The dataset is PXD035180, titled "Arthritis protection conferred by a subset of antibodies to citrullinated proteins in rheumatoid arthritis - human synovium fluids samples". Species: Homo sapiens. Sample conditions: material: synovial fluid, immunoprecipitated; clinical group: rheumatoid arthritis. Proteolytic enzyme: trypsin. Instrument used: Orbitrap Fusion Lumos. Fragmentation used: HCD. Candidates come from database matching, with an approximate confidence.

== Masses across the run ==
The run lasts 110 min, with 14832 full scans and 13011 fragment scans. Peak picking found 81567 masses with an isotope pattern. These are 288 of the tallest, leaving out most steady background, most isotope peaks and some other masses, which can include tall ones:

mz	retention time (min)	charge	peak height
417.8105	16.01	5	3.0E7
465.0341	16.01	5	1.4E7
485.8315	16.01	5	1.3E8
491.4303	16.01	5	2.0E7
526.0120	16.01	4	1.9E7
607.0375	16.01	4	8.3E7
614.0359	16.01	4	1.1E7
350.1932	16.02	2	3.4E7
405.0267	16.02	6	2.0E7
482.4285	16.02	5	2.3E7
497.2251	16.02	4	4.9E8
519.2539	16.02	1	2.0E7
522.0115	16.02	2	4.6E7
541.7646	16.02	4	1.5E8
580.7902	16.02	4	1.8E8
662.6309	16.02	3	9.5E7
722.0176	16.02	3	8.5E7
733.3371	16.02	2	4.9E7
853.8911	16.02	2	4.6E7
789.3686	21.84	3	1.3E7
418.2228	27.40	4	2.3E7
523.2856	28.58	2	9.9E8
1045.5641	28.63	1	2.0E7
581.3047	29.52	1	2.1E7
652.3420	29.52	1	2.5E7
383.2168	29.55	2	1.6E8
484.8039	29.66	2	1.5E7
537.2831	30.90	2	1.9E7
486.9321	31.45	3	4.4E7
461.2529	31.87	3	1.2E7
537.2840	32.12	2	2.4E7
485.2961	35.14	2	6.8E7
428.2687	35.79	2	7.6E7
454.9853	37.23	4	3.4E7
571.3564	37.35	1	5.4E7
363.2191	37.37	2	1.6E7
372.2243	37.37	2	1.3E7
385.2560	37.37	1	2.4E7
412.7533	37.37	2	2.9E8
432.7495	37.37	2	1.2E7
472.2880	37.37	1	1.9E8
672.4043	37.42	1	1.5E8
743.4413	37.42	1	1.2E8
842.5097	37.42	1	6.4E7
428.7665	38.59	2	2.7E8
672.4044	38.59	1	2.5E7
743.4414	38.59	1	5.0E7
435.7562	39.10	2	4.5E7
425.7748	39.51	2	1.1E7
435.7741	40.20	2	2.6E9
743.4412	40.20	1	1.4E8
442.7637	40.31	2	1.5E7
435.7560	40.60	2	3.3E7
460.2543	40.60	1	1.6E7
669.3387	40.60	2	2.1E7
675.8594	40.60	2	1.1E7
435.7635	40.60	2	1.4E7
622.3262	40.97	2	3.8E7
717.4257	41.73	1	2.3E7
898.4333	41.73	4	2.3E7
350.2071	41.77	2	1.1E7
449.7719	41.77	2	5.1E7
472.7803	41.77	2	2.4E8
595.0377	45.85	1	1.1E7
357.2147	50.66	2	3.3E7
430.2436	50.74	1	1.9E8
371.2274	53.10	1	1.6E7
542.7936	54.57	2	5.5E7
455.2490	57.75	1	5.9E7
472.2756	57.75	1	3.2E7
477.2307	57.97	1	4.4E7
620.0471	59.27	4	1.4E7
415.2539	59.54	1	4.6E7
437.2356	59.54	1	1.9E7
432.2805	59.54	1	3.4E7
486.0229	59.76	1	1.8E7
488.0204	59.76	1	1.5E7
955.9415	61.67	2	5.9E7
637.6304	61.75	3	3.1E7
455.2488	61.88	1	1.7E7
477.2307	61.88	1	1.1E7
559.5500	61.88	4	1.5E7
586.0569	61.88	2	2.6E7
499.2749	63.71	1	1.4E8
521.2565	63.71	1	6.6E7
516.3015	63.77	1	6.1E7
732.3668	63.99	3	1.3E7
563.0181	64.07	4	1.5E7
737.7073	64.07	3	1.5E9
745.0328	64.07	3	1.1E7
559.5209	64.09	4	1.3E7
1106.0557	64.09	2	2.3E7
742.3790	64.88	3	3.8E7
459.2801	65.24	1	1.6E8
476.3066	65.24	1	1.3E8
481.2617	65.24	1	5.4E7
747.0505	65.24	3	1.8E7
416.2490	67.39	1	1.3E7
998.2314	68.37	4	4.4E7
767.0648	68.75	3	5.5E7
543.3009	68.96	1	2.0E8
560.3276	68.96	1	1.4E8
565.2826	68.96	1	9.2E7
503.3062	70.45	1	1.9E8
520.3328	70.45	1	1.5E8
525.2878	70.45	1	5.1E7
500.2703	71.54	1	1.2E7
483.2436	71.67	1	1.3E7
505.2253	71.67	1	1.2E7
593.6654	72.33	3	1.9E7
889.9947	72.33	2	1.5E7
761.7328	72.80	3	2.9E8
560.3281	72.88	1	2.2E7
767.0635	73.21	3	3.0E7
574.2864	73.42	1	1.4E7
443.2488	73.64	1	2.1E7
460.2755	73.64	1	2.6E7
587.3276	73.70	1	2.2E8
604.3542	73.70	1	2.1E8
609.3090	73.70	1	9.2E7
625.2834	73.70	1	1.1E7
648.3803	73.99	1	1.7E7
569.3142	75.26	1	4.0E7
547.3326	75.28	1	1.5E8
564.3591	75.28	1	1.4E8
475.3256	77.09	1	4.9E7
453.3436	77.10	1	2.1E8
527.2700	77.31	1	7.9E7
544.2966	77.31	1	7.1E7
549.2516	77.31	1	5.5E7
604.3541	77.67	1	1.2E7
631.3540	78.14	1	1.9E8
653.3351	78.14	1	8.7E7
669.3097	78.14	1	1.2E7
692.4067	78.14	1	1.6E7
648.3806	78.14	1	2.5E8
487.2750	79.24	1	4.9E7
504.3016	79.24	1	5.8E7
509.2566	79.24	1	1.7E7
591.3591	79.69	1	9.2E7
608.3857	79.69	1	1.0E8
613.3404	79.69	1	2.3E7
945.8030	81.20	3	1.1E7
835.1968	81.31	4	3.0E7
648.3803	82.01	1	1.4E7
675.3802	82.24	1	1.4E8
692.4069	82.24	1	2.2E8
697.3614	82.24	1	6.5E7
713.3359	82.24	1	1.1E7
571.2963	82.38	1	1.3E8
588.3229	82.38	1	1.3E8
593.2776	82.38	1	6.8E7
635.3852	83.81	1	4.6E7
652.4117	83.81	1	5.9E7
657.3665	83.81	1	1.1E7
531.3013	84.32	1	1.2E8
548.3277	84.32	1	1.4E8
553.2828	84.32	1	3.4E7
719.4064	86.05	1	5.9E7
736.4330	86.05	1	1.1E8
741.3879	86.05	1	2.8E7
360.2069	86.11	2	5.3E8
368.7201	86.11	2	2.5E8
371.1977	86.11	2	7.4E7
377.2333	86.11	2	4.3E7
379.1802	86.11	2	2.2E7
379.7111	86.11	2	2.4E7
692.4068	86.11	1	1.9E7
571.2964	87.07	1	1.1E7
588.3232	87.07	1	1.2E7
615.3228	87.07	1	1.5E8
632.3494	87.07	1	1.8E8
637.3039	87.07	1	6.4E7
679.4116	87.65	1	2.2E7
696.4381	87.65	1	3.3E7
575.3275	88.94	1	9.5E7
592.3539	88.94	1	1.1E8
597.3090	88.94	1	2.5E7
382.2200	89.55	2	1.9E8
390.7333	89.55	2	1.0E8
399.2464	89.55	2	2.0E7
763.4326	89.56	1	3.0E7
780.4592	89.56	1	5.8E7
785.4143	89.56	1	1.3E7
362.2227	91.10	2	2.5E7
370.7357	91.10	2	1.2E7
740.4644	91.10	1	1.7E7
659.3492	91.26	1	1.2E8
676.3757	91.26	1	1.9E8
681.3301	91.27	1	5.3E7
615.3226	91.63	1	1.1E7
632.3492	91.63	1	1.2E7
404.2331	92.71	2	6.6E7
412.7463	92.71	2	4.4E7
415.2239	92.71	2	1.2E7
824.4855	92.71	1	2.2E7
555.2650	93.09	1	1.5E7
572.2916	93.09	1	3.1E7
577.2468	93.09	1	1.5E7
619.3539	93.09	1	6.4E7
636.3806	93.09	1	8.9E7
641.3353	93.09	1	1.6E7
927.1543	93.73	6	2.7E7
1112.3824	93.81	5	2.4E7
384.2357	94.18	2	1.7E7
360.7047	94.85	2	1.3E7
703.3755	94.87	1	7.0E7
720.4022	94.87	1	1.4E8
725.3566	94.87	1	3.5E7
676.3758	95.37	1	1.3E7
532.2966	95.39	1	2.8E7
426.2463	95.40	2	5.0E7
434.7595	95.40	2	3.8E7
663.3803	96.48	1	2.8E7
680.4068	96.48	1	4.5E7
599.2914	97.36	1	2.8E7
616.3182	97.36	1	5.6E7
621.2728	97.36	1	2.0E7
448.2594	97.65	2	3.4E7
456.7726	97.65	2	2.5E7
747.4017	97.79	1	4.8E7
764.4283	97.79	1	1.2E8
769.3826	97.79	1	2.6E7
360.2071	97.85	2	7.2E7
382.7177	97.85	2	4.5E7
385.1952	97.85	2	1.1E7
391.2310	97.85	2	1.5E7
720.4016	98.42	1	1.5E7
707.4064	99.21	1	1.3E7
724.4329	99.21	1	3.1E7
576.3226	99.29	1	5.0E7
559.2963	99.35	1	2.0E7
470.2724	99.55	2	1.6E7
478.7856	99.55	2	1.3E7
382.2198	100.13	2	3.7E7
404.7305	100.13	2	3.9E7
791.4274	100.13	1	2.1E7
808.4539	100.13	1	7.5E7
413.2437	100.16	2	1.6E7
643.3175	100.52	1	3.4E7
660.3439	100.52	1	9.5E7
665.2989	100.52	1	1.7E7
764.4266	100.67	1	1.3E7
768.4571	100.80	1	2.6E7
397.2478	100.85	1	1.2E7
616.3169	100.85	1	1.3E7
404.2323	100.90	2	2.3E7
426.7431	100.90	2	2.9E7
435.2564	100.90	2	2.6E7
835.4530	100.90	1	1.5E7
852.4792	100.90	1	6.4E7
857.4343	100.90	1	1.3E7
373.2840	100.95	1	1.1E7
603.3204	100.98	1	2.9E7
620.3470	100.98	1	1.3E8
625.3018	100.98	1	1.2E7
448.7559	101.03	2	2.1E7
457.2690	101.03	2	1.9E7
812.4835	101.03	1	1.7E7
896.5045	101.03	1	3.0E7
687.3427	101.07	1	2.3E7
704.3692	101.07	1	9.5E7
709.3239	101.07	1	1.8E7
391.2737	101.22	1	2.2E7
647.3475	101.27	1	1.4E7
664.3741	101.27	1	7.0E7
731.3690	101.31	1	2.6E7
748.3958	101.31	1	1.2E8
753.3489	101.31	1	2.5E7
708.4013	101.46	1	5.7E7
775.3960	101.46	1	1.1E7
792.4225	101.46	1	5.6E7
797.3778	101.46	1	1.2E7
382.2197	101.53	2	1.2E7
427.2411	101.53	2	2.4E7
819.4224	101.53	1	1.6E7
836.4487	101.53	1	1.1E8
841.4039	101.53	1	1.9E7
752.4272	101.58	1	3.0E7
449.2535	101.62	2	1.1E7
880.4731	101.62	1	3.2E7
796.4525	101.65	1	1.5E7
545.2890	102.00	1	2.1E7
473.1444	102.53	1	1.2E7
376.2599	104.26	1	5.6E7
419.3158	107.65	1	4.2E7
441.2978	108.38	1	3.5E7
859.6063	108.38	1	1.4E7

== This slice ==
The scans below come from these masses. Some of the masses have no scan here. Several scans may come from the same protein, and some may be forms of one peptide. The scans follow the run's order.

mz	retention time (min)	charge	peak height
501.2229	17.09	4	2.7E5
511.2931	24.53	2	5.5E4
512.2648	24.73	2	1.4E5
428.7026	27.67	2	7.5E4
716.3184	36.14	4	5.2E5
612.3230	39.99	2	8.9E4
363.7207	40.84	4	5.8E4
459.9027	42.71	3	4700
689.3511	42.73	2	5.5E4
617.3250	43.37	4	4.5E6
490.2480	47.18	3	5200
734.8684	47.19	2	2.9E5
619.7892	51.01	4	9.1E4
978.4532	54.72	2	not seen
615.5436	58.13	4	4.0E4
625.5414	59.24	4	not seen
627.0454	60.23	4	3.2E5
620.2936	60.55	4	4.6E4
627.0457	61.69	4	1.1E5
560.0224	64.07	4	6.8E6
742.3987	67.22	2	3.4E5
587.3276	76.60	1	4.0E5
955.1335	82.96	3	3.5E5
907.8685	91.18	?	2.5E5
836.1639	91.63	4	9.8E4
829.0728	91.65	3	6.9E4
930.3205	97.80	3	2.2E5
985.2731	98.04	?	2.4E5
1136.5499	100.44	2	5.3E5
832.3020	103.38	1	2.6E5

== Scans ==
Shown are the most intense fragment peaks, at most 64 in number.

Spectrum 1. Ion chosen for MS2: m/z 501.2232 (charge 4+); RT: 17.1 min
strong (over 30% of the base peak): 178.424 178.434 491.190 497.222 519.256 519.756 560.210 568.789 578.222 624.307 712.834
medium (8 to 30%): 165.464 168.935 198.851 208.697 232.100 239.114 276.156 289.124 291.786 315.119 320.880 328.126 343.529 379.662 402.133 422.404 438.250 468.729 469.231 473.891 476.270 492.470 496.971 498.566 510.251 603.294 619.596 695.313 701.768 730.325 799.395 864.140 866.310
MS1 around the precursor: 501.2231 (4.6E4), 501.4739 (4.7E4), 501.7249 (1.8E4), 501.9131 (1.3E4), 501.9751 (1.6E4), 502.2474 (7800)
Candidates, best first:
- H[Oxidation]SSYSC[Carbamidomethyl]QVTHEGHTVEK 0.70
Peak assignments: 568.789 -> y(10)++; 491.190 -> b(4); 624.307 -> y(11)-NH3++; 497.222 -> precursor-NH3++++ 13C; 560.210 -> b(5)-H2O; 578.222 -> b(5); 712.834 -> y(12)++; 519.256 -> y(9)++; 510.251 -> y(9)-H2O++; 496.971 -> precursor-NH3++++; 328.126 -> b(3); 469.231 -> y(8)++ 13C; 866.310 -> b(7); 799.395 -> y(7); 476.270 -> y(4); 468.729 -> y(8)++; 276.156 -> y(2); 239.114 -> int. TH

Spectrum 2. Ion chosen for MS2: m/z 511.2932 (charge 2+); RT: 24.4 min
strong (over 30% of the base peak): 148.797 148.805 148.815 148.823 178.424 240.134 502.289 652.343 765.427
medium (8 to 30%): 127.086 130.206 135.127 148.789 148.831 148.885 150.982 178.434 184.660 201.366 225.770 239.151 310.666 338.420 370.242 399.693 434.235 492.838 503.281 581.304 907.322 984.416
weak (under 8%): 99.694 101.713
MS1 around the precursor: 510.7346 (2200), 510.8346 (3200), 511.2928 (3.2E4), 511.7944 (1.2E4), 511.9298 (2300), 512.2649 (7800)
Candidates, best first:
- QKIAFSATR 0.99
Peak assignments: 502.289 -> precursor-H2O++; 765.427 -> y(7); 652.343 -> y(6); 240.134 -> b(2)-NH3; 434.235 -> y(4); 239.151 -> b(2)-H2O; 581.304 -> y(5); 370.242 -> b(3)

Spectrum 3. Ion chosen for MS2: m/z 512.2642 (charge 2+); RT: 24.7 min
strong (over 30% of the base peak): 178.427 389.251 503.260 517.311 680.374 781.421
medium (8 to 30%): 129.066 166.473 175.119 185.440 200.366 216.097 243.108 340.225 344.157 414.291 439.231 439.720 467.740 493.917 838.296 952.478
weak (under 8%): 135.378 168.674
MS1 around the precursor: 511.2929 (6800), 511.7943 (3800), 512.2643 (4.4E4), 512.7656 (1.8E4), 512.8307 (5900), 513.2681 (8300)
Candidates, best first:
- AGNTYQLTR 0.99
Peak assignments: 680.374 -> y(5); 517.311 -> y(4); 781.421 -> y(6); 389.251 -> y(3); 503.260 -> precursor-H2O++; 439.231 -> y(7)-H2O++; 344.157 -> b(4); 129.066 -> b(2); 467.740 -> y(8)-H2O++; 439.720 -> y(7)-NH3++; 175.119 -> y(1); 243.108 -> b(3); 952.478 -> y(8); 216.097 -> int. NT

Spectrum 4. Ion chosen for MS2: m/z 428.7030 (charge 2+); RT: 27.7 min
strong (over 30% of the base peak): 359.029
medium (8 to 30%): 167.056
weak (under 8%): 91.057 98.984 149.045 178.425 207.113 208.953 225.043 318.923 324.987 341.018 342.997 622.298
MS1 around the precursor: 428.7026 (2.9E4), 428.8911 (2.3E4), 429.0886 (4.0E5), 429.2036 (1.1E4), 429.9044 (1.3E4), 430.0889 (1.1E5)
Candidates, best first:
- SFSC[Carbamidomethyl]LSR 0.60
Peak assignments: 622.298 -> y(5); 207.113 -> a(2)

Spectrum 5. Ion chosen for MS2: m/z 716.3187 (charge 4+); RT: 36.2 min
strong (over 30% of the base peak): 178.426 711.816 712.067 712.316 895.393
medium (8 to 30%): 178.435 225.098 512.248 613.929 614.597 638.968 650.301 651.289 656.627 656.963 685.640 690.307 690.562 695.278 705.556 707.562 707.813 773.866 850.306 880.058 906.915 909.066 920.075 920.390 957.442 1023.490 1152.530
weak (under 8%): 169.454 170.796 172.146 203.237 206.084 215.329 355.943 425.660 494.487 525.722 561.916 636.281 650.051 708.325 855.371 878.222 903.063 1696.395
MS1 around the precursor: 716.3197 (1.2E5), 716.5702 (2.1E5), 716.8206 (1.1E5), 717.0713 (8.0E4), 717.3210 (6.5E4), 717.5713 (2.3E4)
Candidates, best first:
- HSSYSC[Carbamidomethyl]QVTHEGHTVEKSLSRADC[Carbamidomethyl]S 0.90
Peak assignments: 712.067 -> precursor-NH3++++; 712.316 -> precursor-NH3++++ 13C; 711.816 -> precursor-H2O++++; 895.393 -> y(8); 909.066 -> y(24)+++; 957.442 -> y(17)++; 880.058 -> y(23)+++; 225.098 -> b(2); 1152.530 -> y(10); 1023.490 -> y(9); 656.963 -> b(17)+++ 13C; 920.390 -> b(16)++; 906.915 -> y(16)++; 512.248 -> y(9)++; 695.278 -> y(6); 613.929 -> b(16)+++; 656.627 -> b(17)+++; 773.866 -> y(14)++; 685.640 -> b(18)+++; 425.660 -> b(7)++; 525.722 -> b(9)++

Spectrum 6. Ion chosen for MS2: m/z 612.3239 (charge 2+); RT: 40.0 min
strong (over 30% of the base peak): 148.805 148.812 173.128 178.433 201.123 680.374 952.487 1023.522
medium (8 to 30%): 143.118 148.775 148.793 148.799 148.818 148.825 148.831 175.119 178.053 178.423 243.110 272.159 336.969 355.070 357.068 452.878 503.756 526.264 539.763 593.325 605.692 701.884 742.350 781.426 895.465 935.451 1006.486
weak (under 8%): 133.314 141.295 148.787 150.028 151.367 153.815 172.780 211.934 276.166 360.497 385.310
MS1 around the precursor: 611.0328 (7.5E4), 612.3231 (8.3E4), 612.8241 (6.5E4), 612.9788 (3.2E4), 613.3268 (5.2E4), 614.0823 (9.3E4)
Against scan 3, the neutral mass is about 200.12 Da heavier. Recurring here: scan 3's y(1), y(5), y(6) and y(8).
Candidates, best first:
- SLAGNTYQLTR 0.99
Peak assignments: 1023.522 -> y(9); 173.128 -> a(2); 952.487 -> y(8); 201.123 -> b(2); 680.374 -> y(5); 781.426 -> y(6); 935.451 -> y(8)-NH3; 895.465 -> y(7); 272.159 -> b(3); 243.110 -> int. AGN; 503.756 -> y(9)-NH3++; 526.264 -> b(6)-H2O; 175.119 -> y(1); 276.166 -> y(2)

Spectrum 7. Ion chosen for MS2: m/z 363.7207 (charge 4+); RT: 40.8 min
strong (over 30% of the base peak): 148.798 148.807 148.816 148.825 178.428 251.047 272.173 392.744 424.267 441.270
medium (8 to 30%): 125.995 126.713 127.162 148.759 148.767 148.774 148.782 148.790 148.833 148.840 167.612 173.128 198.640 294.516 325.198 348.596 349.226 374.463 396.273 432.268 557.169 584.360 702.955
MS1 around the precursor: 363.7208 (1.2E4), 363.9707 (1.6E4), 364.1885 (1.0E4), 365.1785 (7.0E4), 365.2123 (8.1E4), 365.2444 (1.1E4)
Candidates, best first:
- PRAVFPSIVGRPR 0.99
Peak assignments: 441.270 -> y(8)++; 424.267 -> b(4); 392.744 -> y(7)++; 272.173 -> y(2); 325.198 -> b(3); 584.360 -> y(5); 294.516 -> y(8)+++; 349.226 -> y(6)++; 396.273 -> a(4); 432.268 -> y(8)-H2O++

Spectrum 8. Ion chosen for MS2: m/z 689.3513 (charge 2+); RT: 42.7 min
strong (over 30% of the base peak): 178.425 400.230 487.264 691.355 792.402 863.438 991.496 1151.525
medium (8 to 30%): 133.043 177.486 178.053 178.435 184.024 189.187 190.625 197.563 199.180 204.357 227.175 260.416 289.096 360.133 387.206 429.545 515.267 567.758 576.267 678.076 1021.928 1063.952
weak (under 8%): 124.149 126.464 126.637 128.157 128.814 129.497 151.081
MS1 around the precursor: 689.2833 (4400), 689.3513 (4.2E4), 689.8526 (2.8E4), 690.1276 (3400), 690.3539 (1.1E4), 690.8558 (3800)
Candidates, best first:
- LIC[Carbamidomethyl]QATGFSPRQ 0.99
Peak assignments: 792.402 -> y(7); 1151.525 -> y(10); 863.438 -> y(8); 691.355 -> y(6); 991.496 -> y(9); 400.230 -> y(3); 487.264 -> y(4); 199.180 -> a(2); 576.267 -> y(10)++; 567.758 -> y(10)-NH3++; 289.096 -> int. C[Carbamidomethyl]Q; 387.206 -> b(3); 515.267 -> b(4); 227.175 -> b(2); 133.043 -> imm. C(cam); 360.133 -> int. C[Carbamidomethyl]QA

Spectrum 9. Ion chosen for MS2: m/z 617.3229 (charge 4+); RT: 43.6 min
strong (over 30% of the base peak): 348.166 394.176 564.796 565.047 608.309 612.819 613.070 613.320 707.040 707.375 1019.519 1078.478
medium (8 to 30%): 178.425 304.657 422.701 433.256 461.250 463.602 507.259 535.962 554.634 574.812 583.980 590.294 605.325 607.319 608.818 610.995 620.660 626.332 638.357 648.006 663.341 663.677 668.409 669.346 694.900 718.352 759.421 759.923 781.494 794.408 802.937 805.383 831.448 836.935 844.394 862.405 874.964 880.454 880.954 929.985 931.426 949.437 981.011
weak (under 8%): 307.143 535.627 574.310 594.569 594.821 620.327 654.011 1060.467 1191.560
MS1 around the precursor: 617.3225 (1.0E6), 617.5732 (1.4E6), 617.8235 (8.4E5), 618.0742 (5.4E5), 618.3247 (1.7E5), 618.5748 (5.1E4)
Candidates, best first: unassigned

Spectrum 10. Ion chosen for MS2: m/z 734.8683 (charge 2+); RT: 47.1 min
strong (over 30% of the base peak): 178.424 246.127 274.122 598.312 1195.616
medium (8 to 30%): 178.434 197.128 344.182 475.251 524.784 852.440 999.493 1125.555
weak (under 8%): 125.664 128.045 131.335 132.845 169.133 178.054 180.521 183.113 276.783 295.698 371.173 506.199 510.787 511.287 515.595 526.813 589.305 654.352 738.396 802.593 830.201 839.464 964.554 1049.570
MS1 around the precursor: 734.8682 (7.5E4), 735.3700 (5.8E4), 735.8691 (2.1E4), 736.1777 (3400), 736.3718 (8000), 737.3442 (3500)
Candidates, best first:
- C[Carbamidomethyl]LPVC[Carbamidomethyl]GKPVNPVE 0.99
Peak assignments: 1195.616 -> y(11); 246.127 -> a(2); 598.312 -> y(11)++; 274.122 -> b(2); 344.182 -> y(3); 999.493 -> y(9); 1125.555 -> b(10); 197.128 -> int. PV; 839.464 -> y(8); 169.133 -> int. PV-CO; 371.173 -> b(3); 589.305 -> y(11)-H2O++; 654.352 -> y(6)

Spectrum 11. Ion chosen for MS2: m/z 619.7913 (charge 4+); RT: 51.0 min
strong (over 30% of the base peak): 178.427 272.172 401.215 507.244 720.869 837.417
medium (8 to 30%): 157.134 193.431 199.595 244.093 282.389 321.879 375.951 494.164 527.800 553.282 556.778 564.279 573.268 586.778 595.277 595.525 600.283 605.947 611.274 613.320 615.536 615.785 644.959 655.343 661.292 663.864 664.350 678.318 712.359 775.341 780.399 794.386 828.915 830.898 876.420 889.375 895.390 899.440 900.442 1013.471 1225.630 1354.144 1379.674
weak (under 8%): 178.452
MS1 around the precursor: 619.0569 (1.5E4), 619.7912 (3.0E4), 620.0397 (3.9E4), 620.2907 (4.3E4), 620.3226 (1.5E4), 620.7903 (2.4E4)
Candidates, best first:
- DQTIRFDHVITNM[Oxidation]NN[Ammonia-loss]NYEPR 0.40
- DQTIRFDHVITNM[Oxidation]NNN[Ammonia-loss]YEPR 0.30
- DQTIRFDHVITNM[Oxidation]N[Ammonia-loss]NNYEPR 0.05
Peak assignments (first sequence): 272.172 -> y(2); 720.869 -> b(12)++; 401.215 -> y(3); 507.244 -> b(8)++; 556.778 -> b(9)++; 615.785 -> precursor-NH3++++ 13C; 615.536 -> precursor-NH3++++; 794.386 -> b(13)++; 564.279 -> y(4); 876.420 -> b(7); 678.318 -> y(5); 600.283 -> b(15)+++; 613.320 -> b(10)++; 775.341 -> y(6); 889.375 -> y(7); 661.292 -> y(5)-NH3; 1013.471 -> b(8); 712.359 -> b(12)-NH3++; 244.093 -> b(2); 1225.630 -> b(10)

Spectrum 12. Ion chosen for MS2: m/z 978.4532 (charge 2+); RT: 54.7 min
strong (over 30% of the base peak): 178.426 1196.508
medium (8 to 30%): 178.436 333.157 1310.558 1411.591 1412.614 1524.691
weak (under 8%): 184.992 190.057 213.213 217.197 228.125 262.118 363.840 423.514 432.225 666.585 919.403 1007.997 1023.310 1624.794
Candidates, best first:
- FNAVLTNPQGDYDTS[Formyl]TGK 0.20
- FNAVLTNPQGDYDTST[Formyl]GK 0.10
- FNAVLTNPQGDYDT[Formyl]STGK 0.10
Peak assignments (first sequence): 1196.508 -> y(11); 1411.591 -> y(13); 1310.558 -> y(12); 1524.691 -> y(14); 333.157 -> b(3); 432.225 -> b(4); 262.118 -> b(2)

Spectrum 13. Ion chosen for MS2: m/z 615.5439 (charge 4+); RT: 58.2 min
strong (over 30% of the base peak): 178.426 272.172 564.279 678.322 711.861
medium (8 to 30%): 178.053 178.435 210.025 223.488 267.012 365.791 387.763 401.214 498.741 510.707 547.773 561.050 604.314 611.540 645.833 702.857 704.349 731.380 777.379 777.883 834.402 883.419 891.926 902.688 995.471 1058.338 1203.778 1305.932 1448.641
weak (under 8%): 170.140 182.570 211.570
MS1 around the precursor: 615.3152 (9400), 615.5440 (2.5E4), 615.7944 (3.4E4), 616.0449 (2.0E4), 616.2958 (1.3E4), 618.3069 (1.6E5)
Candidates, best first:
- DQT[Dehydrated]IRFDHVITNMNNNYEPR 0.30
- D[Dehydrated]QTIRFDHVITNMNNNYEPR 0.30
- DQTIRFD[Dehydrated]HVITNMNNNYEPR 0.30
Peak assignments (first sequence): 272.172 -> y(2); 711.861 -> b(12)++; 564.279 -> y(4); 678.322 -> y(5); 645.833 -> b(11)-H2O++; 702.857 -> b(12)-H2O++; 604.314 -> b(10)++; 777.883 -> b(13)++ 13C; 834.402 -> b(14)++; 777.379 -> b(13)++; 995.471 -> b(8); 401.214 -> y(3); 547.773 -> b(9)++

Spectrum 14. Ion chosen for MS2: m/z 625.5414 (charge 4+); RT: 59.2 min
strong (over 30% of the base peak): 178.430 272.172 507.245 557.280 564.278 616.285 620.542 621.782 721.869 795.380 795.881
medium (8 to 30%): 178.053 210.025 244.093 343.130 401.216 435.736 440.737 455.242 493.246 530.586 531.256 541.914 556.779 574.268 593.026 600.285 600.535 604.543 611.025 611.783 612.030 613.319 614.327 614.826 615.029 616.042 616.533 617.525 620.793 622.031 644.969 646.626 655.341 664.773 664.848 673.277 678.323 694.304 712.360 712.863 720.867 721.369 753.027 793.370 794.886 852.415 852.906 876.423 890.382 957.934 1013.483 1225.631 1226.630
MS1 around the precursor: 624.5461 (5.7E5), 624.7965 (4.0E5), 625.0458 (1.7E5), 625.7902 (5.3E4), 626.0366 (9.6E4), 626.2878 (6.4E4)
Candidates, best first: not identified

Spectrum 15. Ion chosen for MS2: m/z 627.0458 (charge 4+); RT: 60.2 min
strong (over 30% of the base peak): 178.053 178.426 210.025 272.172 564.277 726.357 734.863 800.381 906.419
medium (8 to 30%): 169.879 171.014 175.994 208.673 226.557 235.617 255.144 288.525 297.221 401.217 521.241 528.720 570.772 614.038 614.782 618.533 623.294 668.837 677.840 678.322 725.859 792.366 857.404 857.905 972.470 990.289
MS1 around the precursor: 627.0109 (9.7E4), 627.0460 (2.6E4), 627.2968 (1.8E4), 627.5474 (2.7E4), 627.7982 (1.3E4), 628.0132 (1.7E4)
Candidates, best first:
- [Formyl]-DQTIRFDHVITNMNNNYEPR 0.45
- DQT[Formyl]IRFDHVITNMNNNYEPR 0.35
Peak assignments (first sequence): 272.172 -> y(2); 734.863 -> b(12)++; 564.277 -> y(4); 726.357 -> b(12)-H2O++ 13C; 800.381 -> b(13)++; 725.859 -> b(12)-H2O++; 668.837 -> b(11)-H2O++; 521.241 -> b(8)++; 857.905 -> b(14)++ 13C; 570.772 -> b(9)++; 401.217 -> y(3); 792.366 -> y(6); 857.404 -> b(14)++; 255.144 -> y(2)-NH3; 678.322 -> y(5); 677.840 -> b(11)++

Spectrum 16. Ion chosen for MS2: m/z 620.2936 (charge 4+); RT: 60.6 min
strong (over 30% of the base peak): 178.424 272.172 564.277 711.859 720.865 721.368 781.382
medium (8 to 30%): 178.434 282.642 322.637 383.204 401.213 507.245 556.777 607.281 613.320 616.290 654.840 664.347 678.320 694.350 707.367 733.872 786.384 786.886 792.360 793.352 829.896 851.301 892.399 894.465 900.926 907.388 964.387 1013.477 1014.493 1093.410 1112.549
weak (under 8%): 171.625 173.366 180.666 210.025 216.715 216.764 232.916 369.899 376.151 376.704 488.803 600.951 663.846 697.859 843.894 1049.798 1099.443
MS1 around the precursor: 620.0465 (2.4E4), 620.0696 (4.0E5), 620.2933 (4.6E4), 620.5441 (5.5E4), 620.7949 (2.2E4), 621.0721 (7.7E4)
Candidates, best first:
- DQTIRFDHVITNMN[Deamidated]NNYEPR 0.70
- DQTIRFDHVITNMNN[Deamidated]NYEPR 0.25
Peak assignments (first sequence): 272.172 -> y(2); 721.368 -> b(12)++ 13C; 720.865 -> b(12)++; 711.859 -> b(12)-H2O++; 564.277 -> y(4); 507.245 -> b(8)++; 678.320 -> y(5); 556.777 -> b(9)++; 613.320 -> b(10)++; 793.352 -> y(13)-NH3++; 786.886 -> b(13)++ 13C; 786.384 -> b(13)++; 654.840 -> b(11)-H2O++; 1112.549 -> b(9); 900.926 -> b(15)++; 792.360 -> y(6); 401.213 -> y(3); 282.642 -> y(4)++; 892.399 -> b(15)-NH3++; 383.204 -> y(3)-H2O; 1013.477 -> b(8); 907.388 -> y(7); 600.951 -> b(15)+++; 663.846 -> b(11)++; 843.894 -> b(14)++

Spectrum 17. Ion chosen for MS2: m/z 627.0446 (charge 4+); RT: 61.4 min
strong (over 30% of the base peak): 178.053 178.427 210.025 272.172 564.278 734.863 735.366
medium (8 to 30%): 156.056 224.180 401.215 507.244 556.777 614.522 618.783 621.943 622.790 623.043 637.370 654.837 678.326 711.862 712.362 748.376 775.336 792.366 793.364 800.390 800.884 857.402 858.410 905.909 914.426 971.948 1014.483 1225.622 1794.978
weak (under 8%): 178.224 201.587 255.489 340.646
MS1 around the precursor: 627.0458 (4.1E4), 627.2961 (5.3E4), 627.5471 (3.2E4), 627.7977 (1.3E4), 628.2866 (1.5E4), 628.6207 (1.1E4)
Candidates, best first:
- DQTIRFDHVIT[Formyl]NMNNNYEPR 0.85
Peak assignments: 272.172 -> y(2); 735.366 -> b(12)++ 13C; 734.863 -> b(12)++; 564.278 -> y(4); 800.884 -> b(13)++ 13C; 678.326 -> y(5); 401.215 -> y(3); 622.790 -> precursor-NH3++++; 800.390 -> b(13)++; 507.244 -> b(8)++; 858.410 -> b(7)-H2O; 556.777 -> b(9)++; 1225.622 -> b(10); 914.426 -> b(15)++; 905.909 -> b(15)-NH3++; 857.402 -> b(14)++; 775.336 -> y(6)-NH3; 623.043 -> precursor-NH3++++ 13C; 792.366 -> y(6)

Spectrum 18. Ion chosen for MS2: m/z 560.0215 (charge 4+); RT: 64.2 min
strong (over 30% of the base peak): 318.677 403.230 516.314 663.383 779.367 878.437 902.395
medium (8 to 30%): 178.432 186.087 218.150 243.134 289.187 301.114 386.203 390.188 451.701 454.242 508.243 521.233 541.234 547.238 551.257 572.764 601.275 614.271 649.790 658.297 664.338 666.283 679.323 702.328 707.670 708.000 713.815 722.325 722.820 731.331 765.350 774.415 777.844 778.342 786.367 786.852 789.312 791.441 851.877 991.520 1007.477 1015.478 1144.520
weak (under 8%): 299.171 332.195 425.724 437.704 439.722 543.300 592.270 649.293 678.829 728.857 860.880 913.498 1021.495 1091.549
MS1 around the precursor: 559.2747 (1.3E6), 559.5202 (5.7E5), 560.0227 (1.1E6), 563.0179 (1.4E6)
Candidates, best first: unidentified

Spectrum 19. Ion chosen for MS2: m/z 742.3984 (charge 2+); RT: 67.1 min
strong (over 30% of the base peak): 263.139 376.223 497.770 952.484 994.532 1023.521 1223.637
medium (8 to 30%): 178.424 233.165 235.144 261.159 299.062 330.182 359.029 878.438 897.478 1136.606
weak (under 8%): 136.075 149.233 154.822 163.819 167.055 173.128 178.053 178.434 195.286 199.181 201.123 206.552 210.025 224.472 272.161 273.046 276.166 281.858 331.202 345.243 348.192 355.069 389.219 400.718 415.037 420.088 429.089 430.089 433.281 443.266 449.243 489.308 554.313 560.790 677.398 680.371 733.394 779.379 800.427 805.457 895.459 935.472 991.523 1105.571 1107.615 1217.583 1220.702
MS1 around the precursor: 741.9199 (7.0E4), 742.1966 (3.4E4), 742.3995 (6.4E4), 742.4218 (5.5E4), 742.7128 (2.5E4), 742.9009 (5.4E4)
Against scan 6, the neutral mass is about 260.15 Da heavier. Shared peaks include that scan's y(2), y(5), y(7), y(8) and y(9).
Candidates, best first:
- FLSLAGNTYQLTR 0.99
Peak assignments: 952.484 -> y(8); 1023.521 -> y(9); 1223.637 -> y(11); 233.165 -> a(2); 261.159 -> b(2); 878.438 -> y(7)-NH3; 1136.606 -> y(10); 330.182 -> b(3)-H2O; 348.192 -> b(3); 680.371 -> y(5); 733.394 -> precursor-H2O++; 895.459 -> y(7); 276.166 -> y(2); 443.266 -> b(4)-H2O; 272.161 -> int. SLA; 136.075 -> imm. Y

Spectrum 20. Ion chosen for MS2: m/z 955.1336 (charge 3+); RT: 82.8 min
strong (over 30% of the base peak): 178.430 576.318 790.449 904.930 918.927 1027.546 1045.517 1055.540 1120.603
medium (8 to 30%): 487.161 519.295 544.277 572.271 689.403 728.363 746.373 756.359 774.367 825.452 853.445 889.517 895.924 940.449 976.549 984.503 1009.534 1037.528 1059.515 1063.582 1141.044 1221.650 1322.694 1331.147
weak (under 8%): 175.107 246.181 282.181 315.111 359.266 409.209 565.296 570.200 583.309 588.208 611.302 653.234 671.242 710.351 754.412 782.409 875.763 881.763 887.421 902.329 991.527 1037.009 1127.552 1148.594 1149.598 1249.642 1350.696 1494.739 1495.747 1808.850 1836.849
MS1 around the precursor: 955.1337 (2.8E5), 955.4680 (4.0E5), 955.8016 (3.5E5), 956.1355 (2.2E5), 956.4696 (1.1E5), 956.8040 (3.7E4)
Candidates, best first: unassigned

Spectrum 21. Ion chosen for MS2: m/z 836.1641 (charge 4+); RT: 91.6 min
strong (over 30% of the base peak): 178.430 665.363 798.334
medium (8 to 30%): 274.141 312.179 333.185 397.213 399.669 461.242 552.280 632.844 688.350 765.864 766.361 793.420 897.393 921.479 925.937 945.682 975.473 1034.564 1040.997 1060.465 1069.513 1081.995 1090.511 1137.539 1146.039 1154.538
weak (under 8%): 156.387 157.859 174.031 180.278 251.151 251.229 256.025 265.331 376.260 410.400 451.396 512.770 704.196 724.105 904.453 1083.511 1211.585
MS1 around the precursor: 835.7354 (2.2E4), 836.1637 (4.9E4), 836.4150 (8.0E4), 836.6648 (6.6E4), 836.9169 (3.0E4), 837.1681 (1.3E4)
Candidates, best first:
- HLDSVLQQLQTEVYR[Deamidated]GAQTLYVPNC[Carbamidomethyl]DHR 0.98
Peak assignments: 798.334 -> y(6); 665.363 -> b(6); 921.479 -> b(8); 1060.465 -> y(8); 552.280 -> b(5); 793.420 -> b(7); 1090.511 -> y(18)++; 1034.564 -> b(9); 1146.039 -> y(19)-NH3++; 333.185 -> b(6)++; 397.213 -> b(7)++; 461.242 -> b(8)++; 312.179 -> y(2); 1154.538 -> y(19)++; 925.937 -> y(15)++; 1081.995 -> y(18)-NH3++; 399.669 -> y(6)++; 765.864 -> y(13)++; 975.473 -> y(16)++; 897.393 -> y(7); 688.350 -> b(12)-NH3++; 904.453 -> b(8)-NH3; 251.151 -> b(2)

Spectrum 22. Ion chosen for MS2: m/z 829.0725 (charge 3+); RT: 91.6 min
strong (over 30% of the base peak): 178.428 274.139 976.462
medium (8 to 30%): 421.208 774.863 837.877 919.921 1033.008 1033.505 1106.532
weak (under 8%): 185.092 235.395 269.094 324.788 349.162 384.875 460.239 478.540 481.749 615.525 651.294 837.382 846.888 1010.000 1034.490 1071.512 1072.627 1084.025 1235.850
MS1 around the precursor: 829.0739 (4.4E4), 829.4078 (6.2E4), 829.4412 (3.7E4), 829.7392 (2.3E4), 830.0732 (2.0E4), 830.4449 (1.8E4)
Candidates, best first:
- KGHIYQGSEADS[Formyl]VFSGFLIFPSA 0.20
- KGHIYQGS[Formyl]EADSVFSGFLIFPSA 0.10
- KGHIYQGSEADSVFS[Formyl]GFLIFPSA 0.05
Peak assignments (first sequence): 274.139 -> y(3); 976.462 -> b(18)++; 919.921 -> b(17)++; 421.208 -> y(4); 1033.505 -> b(19)++ 13C; 1033.008 -> b(19)++; 837.877 -> b(16)-NH3++; 1106.532 -> b(20)++; 837.382 -> b(16)-H2O++; 185.092 -> int. PS; 1071.512 -> b(10); 651.294 -> b(12)++

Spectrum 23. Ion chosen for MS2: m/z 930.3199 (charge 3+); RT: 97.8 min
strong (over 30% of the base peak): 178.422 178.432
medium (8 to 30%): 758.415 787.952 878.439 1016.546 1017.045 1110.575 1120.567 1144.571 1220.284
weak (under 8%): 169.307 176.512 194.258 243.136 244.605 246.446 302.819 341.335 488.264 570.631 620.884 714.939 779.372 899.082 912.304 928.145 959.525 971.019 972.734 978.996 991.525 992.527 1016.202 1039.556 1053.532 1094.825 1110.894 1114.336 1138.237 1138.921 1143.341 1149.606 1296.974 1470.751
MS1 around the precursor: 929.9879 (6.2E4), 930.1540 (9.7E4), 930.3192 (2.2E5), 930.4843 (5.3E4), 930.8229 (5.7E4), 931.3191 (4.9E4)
Candidates, best first: not identified

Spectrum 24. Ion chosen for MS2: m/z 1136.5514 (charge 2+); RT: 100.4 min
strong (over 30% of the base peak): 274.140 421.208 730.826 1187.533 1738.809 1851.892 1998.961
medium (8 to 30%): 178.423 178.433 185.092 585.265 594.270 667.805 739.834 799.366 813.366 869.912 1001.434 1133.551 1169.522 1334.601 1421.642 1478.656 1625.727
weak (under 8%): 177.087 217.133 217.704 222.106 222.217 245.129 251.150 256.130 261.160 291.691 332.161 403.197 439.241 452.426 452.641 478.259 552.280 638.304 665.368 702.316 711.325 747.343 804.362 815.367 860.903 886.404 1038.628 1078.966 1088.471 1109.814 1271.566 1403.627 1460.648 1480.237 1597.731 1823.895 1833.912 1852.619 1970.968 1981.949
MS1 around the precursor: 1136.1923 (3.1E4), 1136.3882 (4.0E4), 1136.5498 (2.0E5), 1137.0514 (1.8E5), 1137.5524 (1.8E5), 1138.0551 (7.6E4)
Candidates, best first:
- HIYQGSEADSVFSGFLIFPSA 0.99
Peak assignments: 274.140 -> y(3); 1851.892 -> b(17); 1998.961 -> b(18); 421.208 -> y(4); 1187.533 -> b(11); 1738.809 -> b(16); 730.826 -> b(14)-H2O++; 1334.601 -> b(12); 1625.727 -> b(15); 813.366 -> b(15)++; 1478.656 -> b(14); 1001.434 -> b(9); 1169.522 -> b(11)-H2O; 185.092 -> int. PS; 869.912 -> b(16)++; 667.805 -> b(12)++; 1421.642 -> b(13); 585.265 -> b(11)-H2O++; 594.270 -> b(11)++; 739.834 -> b(14)++; 860.903 -> b(16)-H2O++; 886.404 -> b(8); 245.129 -> int. FP; 1970.968 -> a(18); 1088.471 -> b(10); 804.362 -> b(15)-H2O++; 177.087 -> y(2); 815.367 -> b(7); 1460.648 -> b(14)-H2O; 332.161 -> int. FPS; 1403.627 -> b(13)-H2O; 403.197 -> y(4)-H2O; 1597.731 -> a(15); 1981.949 -> b(18)-NH3; 711.325 -> b(13)++; 702.316 -> b(13)-H2O++; 261.160 -> int. FL; 1823.895 -> a(17); 256.130 -> y(3)-H2O; 217.133 -> int. FP-CO; 251.150 -> b(2)

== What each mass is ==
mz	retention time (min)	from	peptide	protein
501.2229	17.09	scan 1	H[Oxidation]SSYSC[Carbamidomethyl]QVTHEGHTVEK (uncertain)	-
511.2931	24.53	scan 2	QKIAFSATR	C1QB
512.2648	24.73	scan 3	AGNTYQLTR	APOL1
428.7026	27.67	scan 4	SFSC[Carbamidomethyl]LSR (uncertain)	KRT2 (or a close relative), a contaminant, if the peptide is right
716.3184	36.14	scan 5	HSSYSC[Carbamidomethyl]QVTHEGHTVEKSLSRADC[Carbamidomethyl]S	-
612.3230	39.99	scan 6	SLAGNTYQLTR	APOL1
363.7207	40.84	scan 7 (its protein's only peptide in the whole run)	PRAVFPSIVGRPR	ACTB (or a close relative) (rests on one peptide)
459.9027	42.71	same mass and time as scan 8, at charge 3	LIC[Carbamidomethyl]QATGFSPRQ	IGHM (or a close relative)
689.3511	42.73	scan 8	LIC[Carbamidomethyl]QATGFSPRQ	IGHM (or a close relative)
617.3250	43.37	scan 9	not assigned	-
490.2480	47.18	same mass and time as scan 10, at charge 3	C[Carbamidomethyl]LPVC[Carbamidomethyl]GKPVNPVE	C1R
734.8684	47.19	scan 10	C[Carbamidomethyl]LPVC[Carbamidomethyl]GKPVNPVE	C1R
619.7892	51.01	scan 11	DQTIRFDHVITNM[Oxidation]NN[Ammonia-loss]NYEPR (only a guess)	C1QB, if the peptide is right
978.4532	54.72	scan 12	FNAVLTNPQGDYDTS[Formyl]TGK (only a guess)	C1QC, if the peptide is right
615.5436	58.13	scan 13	DQT[Dehydrated]IRFDHVITNMNNNYEPR (site uncertain)	C1QB
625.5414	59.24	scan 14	not assigned	-
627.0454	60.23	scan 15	[Formyl]-DQTIRFDHVITNMNNNYEPR (only a guess)	C1QB, if the peptide is right
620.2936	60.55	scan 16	DQTIRFDHVITNMN[Deamidated]NNYEPR (site uncertain)	C1QB
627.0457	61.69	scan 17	DQTIRFDHVIT[Formyl]NMNNNYEPR	C1QB
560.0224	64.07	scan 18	not assigned	-
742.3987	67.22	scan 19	FLSLAGNTYQLTR	APOL1
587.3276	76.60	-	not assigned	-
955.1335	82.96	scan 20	not assigned	-
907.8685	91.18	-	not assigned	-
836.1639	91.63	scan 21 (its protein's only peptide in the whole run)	HLDSVLQQLQTEVYR[Deamidated]GAQTLYVPNC[Carbamidomethyl]DHR	IGFBP6 (rests on one peptide)
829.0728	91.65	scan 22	KGHIYQGSEADS[Formyl]VFSGFLIFPSA (only a guess)	C1QA, if the peptide is right
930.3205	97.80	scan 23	not assigned	-
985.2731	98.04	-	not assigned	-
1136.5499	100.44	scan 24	HIYQGSEADSVFSGFLIFPSA	C1QA
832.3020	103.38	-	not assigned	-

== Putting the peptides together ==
- Scans 2, 13, 16 and 17: 2 peptides of Complement C1q subcomponent subunit B (C1QB, P02746). These scans cover residues 120-128 and 137-156 of its 253 residues. Scans 11 and 15 may belong here too.
- Scans 3, 6 and 19: 3 peptides of Apolipoprotein L1 (APOL1, O14791). These scans cover residues 265-277 of its 398 residues.